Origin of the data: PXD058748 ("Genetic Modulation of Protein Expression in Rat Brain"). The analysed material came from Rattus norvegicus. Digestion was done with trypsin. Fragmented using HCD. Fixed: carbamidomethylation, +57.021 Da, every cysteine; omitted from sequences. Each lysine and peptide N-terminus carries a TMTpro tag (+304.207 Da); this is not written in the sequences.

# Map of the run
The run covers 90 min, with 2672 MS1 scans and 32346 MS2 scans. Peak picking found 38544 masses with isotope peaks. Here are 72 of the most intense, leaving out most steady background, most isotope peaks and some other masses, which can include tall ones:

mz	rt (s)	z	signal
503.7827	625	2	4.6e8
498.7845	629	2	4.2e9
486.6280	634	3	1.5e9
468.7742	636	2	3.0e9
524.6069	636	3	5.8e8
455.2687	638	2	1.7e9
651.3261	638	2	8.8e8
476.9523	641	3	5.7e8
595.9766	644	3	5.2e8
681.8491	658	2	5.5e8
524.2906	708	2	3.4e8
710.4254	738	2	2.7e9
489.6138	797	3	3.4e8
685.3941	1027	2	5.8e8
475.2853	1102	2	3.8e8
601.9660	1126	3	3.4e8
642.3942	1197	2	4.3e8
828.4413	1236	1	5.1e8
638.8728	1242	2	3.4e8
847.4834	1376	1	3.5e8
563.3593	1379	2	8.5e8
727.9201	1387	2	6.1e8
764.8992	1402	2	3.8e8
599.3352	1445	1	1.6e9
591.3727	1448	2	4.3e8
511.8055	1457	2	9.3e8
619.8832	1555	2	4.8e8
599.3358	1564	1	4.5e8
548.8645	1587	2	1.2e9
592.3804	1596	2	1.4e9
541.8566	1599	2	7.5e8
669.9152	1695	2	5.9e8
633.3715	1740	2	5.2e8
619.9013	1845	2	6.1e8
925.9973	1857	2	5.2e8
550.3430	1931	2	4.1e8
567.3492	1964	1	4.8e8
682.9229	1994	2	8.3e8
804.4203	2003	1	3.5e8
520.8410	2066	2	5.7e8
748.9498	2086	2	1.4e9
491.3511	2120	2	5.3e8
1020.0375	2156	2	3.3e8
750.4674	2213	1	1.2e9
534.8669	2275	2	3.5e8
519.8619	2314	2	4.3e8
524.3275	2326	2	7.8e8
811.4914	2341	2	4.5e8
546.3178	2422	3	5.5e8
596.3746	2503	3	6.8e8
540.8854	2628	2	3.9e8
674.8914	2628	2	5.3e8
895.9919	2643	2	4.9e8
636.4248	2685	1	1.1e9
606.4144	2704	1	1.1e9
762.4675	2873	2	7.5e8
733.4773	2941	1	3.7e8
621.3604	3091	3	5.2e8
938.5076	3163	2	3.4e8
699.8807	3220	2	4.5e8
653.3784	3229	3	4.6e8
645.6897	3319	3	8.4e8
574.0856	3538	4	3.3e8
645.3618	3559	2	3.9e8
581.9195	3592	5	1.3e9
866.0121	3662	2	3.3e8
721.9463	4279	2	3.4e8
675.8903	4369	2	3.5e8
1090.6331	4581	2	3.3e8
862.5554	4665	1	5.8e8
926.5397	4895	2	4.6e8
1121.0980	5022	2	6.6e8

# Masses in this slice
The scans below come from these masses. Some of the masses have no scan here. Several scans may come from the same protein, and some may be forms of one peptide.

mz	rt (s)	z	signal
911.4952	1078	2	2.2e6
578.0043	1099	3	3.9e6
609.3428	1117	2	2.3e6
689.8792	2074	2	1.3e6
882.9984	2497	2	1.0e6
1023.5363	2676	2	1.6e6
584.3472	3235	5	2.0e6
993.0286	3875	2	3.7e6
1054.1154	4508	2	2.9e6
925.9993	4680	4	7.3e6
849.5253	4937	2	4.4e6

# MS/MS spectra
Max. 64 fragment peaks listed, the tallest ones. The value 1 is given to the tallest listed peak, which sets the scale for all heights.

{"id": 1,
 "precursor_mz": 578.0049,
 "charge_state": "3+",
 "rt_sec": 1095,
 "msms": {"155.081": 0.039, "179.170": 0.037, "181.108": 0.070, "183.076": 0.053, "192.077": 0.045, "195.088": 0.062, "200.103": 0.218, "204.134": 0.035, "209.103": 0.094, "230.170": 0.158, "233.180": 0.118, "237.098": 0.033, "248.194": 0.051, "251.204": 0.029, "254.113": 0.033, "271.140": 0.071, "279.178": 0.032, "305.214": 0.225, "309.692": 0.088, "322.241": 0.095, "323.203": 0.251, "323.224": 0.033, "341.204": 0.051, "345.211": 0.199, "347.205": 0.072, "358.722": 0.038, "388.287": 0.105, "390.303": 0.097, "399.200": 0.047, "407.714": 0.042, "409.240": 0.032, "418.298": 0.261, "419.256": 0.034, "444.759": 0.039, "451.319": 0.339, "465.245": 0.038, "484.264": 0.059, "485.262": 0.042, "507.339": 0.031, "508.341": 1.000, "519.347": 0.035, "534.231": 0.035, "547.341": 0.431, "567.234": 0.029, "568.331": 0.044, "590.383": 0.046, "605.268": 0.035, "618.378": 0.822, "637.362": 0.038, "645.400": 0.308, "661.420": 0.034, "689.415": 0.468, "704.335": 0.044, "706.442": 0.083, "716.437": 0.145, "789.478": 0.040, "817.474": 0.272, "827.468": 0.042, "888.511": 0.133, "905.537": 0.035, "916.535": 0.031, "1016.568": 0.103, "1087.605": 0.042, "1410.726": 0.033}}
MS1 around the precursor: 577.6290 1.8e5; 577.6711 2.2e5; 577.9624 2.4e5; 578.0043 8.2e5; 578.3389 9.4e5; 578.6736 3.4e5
Likeliest peptide: LEAAQAQAHGK
Posterior probability: 0.99
From: Rho guanine nucleotide exchange factor 33 (Arhgef33, A0ABK0L5X8)
Explained peaks:
181.108  int. AH-CO
195.088  int. HG
200.103  int. AQ
209.103  int. AH
271.140  int. AAQ
305.214  tag ion
323.203  y3(2+)
358.722  y4(2+)
390.303  a1
399.200  int. AQAQ
418.298  b1
451.319  y1
508.341  y2
519.347  a2
547.341  b2
590.383  a3
618.378  b3
645.400  y3
661.420  a4
689.415  b4
716.437  y4
789.478  a5
817.474  b5
827.468  y5-NH3
888.511  b6
1016.568  b7
1087.605  b8

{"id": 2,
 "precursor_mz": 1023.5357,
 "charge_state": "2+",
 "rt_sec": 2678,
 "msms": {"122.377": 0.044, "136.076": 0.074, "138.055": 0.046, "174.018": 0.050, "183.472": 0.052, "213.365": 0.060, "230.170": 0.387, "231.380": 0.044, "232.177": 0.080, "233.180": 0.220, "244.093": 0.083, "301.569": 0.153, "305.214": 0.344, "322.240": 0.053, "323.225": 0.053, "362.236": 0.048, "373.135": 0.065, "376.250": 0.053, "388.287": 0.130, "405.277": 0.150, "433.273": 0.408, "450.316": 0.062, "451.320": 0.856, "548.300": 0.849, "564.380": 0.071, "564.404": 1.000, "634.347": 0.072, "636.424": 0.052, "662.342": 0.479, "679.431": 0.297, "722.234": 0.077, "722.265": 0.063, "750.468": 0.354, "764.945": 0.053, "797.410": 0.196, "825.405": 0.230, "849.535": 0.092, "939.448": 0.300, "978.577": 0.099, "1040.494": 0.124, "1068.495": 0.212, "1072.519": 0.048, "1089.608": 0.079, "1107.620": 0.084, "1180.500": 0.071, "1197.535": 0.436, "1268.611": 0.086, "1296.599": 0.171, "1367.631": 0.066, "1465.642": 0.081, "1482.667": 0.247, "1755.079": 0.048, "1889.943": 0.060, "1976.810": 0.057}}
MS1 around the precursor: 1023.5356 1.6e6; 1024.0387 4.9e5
Likeliest peptide: QDNYNEEVADLK
Posterior probability: 0.99
From: Activating signal cointegrator 1 complex subunit 3 (Ascc3, F1LPQ2)
Explained peaks:
136.076  imm Y
244.093  int. NE
305.214  tag ion
373.135  int. NEE
405.277  a1
433.273  b1
451.320  y1
548.300  b2
564.404  y2
634.347  a3
662.342  b3
679.431  y3
750.468  y4
797.410  a4
825.405  b4
849.535  y5
939.448  b5
978.577  y6
1040.494  a6
1068.495  b6
1089.608  y7-H2O
1107.620  y7
1180.500  b7-NH3
1197.535  b7
1268.611  a8
1296.599  b8
1367.631  b9
1465.642  b10-NH3
1482.667  b10

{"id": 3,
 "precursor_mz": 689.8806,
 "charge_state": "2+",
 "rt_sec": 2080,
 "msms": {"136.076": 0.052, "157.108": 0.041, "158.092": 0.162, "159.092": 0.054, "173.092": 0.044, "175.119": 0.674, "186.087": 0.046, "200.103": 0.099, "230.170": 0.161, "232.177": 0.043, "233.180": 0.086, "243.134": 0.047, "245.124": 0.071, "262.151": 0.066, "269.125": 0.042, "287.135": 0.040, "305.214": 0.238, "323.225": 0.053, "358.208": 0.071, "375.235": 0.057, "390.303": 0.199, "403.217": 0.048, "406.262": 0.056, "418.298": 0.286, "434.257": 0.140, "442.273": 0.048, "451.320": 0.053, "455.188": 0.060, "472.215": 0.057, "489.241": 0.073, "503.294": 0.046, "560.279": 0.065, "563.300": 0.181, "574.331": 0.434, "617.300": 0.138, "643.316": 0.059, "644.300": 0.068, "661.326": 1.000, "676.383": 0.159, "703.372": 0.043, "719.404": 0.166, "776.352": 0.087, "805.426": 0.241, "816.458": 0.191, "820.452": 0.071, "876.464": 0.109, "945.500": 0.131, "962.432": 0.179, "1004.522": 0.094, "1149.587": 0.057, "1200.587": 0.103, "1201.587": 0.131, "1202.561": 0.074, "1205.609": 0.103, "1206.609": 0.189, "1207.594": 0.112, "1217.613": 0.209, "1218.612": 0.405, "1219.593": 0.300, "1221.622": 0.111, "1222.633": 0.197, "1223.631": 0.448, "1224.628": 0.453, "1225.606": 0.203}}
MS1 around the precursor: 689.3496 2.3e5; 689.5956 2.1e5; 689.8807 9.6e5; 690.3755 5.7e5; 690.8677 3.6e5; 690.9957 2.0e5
Likeliest peptide: EELEAQLSR
Posterior probability: 0.99
From: Carbohydrate deacetylase (Ydjc, G3V683)
Explained peaks:
157.108  y1-H2O
158.092  y1-NH3
175.119  y1
245.124  y2-NH3
262.151  y2
305.214  tag ion
358.208  y3-NH3
375.235  y3
406.262  a1
434.257  b1
503.294  y4
563.300  b2
574.331  y5
676.383  b3
703.372  y6
805.426  b4
816.458  y7
876.464  b5
945.500  y8
1004.522  b6

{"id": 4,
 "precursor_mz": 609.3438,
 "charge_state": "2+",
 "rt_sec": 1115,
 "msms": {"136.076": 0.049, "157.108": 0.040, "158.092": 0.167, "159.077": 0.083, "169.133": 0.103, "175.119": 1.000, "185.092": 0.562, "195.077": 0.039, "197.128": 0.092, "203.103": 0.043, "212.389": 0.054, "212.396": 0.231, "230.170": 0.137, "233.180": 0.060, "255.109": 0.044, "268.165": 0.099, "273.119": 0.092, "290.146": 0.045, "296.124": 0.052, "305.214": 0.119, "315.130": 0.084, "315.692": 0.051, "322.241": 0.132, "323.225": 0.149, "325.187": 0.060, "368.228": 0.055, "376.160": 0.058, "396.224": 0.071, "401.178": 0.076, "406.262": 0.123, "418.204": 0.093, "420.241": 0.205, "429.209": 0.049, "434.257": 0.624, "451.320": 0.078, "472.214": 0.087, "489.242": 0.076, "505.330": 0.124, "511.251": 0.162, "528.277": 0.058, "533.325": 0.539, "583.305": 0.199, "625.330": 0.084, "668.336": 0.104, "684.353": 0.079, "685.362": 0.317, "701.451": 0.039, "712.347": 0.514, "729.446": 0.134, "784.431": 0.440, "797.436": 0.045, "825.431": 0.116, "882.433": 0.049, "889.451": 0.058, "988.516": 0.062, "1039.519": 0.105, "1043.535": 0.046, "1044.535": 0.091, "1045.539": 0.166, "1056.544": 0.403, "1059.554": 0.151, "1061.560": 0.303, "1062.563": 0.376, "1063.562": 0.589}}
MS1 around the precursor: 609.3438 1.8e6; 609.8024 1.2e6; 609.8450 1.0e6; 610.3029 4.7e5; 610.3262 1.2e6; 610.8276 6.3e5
Likeliest peptide: EVPVAGADR
Posterior probability: 0.99
From: BAI1-associated protein 3 (Baiap3, A0ABK0LCH6)
Explained peaks:
157.108  y1-H2O
158.092  y1-NH3
175.119  y1
268.165  int. PVA
273.119  y2-NH3
290.146  y2
305.214  tag ion
315.130  int. AGAD
325.187  int. PVAG
396.224  int. PVAGA
401.178  y4-NH3
406.262  a1
418.204  y4
434.257  b1
472.214  y5-NH3
489.242  y5
505.330  a2
511.251  int. PVAGAD
533.325  b2
668.336  y7-NH3
685.362  y7
701.451  a4
729.446  b4
784.431  y8

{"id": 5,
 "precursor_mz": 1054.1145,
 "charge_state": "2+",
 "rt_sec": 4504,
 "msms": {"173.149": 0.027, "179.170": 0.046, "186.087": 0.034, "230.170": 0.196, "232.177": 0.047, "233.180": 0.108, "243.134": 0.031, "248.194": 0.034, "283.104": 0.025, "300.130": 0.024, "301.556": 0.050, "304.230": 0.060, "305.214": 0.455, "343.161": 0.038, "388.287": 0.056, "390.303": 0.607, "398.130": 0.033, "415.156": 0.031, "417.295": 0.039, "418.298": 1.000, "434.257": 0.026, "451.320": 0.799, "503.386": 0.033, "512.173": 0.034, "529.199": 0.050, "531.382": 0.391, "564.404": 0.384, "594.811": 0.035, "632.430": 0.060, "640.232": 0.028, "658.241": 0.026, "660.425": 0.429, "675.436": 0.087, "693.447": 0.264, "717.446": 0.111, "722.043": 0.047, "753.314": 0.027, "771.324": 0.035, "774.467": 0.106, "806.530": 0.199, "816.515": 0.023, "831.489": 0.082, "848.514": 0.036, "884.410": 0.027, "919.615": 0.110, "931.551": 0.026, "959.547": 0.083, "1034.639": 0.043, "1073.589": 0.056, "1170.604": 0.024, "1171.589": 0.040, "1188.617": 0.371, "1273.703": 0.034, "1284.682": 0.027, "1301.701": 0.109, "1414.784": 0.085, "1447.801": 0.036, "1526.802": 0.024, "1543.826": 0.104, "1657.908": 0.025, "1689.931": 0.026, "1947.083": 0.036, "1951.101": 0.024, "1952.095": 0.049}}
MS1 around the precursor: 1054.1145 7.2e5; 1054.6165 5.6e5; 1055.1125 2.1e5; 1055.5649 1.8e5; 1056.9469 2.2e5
Likeliest peptide: ILEGGGQNDILEIK
Posterior probability: 0.99
From: P-type phospholipid transporter (Abca1, A0A8I5ZLK5)
Explained peaks:
186.087  int. GQ
243.134  int. LE
300.130  int. GQN
305.214  tag ion
343.161  int. NDI
390.303  a1
415.156  int. GQND
418.298  b1
451.320  y1
503.386  a2
531.382  b2
564.404  y2
632.430  a3
660.425  b3
675.436  y3-H2O
693.447  y3
717.446  b4
774.467  b5
806.530  y4
831.489  b6
919.615  y5
931.551  a7
959.547  b7
1034.639  y6
1073.589  b8
1170.604  b9-H2O
1171.589  b9-NH3
1188.617  b9
1273.703  a10
1284.682  b10-NH3
1301.701  b10
1414.784  b11
1447.801  y11
1526.802  b12-NH3
1543.826  b12
1689.931  y13

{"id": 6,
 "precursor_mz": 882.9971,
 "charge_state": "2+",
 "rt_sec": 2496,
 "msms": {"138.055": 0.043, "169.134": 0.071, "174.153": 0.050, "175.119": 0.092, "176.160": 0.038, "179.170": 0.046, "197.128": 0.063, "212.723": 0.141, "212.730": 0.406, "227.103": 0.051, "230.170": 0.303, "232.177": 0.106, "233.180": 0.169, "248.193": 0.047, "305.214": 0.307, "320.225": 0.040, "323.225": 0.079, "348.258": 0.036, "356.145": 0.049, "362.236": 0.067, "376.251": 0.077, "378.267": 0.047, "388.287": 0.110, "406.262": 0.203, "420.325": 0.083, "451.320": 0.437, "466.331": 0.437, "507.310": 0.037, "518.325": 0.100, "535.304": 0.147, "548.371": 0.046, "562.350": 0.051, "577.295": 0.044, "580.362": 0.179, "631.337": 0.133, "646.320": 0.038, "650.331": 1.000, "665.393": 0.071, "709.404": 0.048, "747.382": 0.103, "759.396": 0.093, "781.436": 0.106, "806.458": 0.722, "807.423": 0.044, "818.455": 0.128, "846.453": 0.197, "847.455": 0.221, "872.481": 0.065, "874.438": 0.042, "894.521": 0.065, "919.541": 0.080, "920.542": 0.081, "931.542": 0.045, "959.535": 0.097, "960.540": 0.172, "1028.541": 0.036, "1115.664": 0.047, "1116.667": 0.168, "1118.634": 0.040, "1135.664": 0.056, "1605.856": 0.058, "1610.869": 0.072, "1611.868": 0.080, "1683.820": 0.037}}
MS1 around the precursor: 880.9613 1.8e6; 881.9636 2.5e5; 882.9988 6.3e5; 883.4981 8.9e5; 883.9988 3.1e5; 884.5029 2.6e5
Likeliest peptide: TEDPVLPEEK
Posterior probability: 0.99
From: Telomere length regulation protein TEL2 homolog (Telo2, D3ZQ30)
Explained peaks:
169.134  int. PV-CO
197.128  int. PV
227.103  int. PE
305.214  tag ion
356.145  int. PEE
378.267  a1
406.262  b1
451.320  y1
507.310  a2
535.304  b2
562.350  y2-H2O
580.362  y2
650.331  b3
709.404  y3
747.382  b4
806.458  y4
818.455  a5
846.453  b5
919.541  y5
920.542  y5+i
931.542  a6
959.535  b6
1115.664  y7

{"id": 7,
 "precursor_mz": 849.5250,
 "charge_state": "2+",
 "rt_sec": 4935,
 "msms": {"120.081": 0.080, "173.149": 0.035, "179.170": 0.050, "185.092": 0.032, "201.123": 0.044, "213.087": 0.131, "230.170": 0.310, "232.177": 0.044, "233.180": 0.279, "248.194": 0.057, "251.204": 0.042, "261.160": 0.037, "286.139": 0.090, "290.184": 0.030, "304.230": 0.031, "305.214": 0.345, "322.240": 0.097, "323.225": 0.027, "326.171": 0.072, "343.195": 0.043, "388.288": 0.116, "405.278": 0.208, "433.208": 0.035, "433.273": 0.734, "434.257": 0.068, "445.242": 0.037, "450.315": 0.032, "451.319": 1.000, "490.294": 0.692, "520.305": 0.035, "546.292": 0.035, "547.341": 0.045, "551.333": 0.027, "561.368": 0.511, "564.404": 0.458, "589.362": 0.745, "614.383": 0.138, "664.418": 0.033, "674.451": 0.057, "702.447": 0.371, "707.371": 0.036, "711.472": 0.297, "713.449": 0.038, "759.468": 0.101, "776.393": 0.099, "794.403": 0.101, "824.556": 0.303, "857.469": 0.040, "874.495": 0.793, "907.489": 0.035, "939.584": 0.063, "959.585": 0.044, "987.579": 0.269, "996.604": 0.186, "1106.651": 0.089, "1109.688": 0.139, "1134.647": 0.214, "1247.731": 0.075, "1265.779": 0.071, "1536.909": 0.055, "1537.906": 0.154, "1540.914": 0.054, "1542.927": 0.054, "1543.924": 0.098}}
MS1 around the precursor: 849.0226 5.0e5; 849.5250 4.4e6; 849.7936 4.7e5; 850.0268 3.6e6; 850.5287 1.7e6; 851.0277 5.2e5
Likeliest peptide: QGVLGDLFLK
Posterior probability: 0.99
From: Rho guanine nucleotide exchange factor 33 (Arhgef33, A0ABK0L5X8)
Explained peaks:
120.081  imm F
261.160  int. LF
286.139  int. LGD
305.214  tag ion
405.278  a1
433.208  int. GDLF
433.273  b1
451.319  y1
490.294  b2
561.368  a3
564.404  y2
589.362  b3
674.451  a4
702.447  b4
711.472  y3
759.468  b5
824.556  y4
857.469  b6-NH3
874.495  b6
939.584  y5
959.585  a7
987.579  b7
996.604  y6
1106.651  a8
1109.688  y7
1134.647  b8
1247.731  b9
1265.779  y9

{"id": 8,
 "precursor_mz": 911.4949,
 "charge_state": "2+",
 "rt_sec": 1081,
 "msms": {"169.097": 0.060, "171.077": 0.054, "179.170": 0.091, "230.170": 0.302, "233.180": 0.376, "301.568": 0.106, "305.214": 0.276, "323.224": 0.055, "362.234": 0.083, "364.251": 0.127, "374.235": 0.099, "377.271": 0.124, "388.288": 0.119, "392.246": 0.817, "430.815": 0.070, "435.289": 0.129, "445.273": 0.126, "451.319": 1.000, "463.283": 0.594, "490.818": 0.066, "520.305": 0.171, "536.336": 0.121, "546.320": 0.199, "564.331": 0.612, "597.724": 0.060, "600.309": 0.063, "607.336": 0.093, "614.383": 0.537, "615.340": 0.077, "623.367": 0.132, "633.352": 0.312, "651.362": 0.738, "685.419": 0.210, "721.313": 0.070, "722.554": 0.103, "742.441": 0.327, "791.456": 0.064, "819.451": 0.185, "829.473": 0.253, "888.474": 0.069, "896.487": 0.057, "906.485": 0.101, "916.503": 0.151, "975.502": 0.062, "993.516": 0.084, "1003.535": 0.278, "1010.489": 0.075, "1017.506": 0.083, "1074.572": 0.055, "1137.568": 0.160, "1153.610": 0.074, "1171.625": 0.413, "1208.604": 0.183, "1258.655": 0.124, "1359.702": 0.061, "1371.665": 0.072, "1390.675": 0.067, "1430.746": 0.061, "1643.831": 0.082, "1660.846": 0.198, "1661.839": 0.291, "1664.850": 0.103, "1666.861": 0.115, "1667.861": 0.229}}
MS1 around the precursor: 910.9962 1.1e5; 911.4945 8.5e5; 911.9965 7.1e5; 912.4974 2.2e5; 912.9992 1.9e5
Likeliest peptide: SATSPASSSGAYK
Posterior probability: 0.99
From: Rho guanine nucleotide exchange factor 33 (Arhgef33, A0ABK0L5X8)
Explained peaks:
169.097  int. PA
305.214  tag ion
364.251  a1
392.246  b1
435.289  a2
445.273  b2-H2O
451.319  y1
463.283  b2
536.336  a3
546.320  b3-H2O
564.331  b3
614.383  y2
623.367  a4
633.352  b4-H2O
651.362  b4
685.419  y3
742.441  y4
791.456  a6
819.451  b6
829.473  y5
888.474  b7-H2O
906.485  b7
916.503  y6
975.502  b8-H2O
993.516  b8
1003.535  y7
1074.572  y8
1137.568  b10
1153.610  y9-H2O
1171.625  y9
1208.604  b11
1258.655  y10
1359.702  y11
1371.665  b12
1430.746  y12

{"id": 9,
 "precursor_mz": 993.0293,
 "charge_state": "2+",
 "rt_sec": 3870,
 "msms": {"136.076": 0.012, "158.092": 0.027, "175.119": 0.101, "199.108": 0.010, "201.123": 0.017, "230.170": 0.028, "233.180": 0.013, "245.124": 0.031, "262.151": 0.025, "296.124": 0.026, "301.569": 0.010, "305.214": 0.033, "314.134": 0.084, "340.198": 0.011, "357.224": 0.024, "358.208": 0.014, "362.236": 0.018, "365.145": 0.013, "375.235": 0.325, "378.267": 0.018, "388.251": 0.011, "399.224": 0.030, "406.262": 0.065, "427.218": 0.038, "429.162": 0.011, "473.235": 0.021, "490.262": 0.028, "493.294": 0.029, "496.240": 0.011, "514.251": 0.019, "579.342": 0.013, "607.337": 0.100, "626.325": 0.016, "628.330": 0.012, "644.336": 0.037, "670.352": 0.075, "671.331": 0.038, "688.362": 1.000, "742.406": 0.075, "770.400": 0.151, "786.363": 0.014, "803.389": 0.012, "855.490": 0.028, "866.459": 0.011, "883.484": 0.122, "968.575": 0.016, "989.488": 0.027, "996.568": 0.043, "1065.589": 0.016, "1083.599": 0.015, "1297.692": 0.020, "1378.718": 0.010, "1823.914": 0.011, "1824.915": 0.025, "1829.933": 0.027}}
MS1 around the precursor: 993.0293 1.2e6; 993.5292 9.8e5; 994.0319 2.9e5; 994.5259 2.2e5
Likeliest peptide: TSNYLISVDPTDLSR
Posterior probability: 0.99
From: Tubby protein homolog (Tub, O88808)
Explained peaks:
136.076  imm Y
158.092  y1-NH3
175.119  y1
199.108  int. PT
201.123  int. IS
245.124  y2-NH3
262.151  y2
296.124  int. DPT-H2O
305.214  tag ion
314.134  int. DPT
357.224  y3-H2O
358.208  y3-NH3
365.145  int. SNY
375.235  y3
378.267  a1
406.262  b1
427.218  int. PTDL
429.162  int. DPTD
473.235  y4-NH3
490.262  y4
493.294  b2
514.251  int. PTDLS
579.342  a3
607.337  b3
670.352  y6-H2O
671.331  y6-NH3
688.362  y6
742.406  a4
770.400  b4
786.363  y7-NH3
803.389  y7
855.490  a5
866.459  b5-NH3
883.484  b5
968.575  a6
989.488  y9
996.568  b6
1065.589  b7-H2O
1083.599  b7
1297.692  b9
1378.718  y12

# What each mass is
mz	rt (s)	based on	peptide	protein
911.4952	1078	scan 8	SATSPASSSGAYK	Arhgef33
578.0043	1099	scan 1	LEAAQAQAHGK	Arhgef33
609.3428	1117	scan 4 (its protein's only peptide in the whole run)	EVPVAGADR	Baiap3 (rests on one peptide)
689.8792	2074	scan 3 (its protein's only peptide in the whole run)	EELEAQLSR	Ydjc (rests on one peptide)
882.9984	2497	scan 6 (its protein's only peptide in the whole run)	TEDPVLPEEK	Telo2 (rests on one peptide)
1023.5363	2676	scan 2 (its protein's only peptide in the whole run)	QDNYNEEVADLK	Ascc3 (rests on one peptide)
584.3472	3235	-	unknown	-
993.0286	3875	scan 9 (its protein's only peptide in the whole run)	TSNYLISVDPTDLSR	Tub (rests on one peptide)
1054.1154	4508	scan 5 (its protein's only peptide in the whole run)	ILEGGGQNDILEIK	Abca1 (rests on one peptide)
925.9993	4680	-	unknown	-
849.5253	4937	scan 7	QGVLGDLFLK	Arhgef33

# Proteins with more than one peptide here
- Scans 1, 7 and 8: 3 peptides of Rho guanine nucleotide exchange factor 33 (Arhgef33, A0ABK0L5X8). These scans cover residues 343-352 and 689-712 of its 874 residues.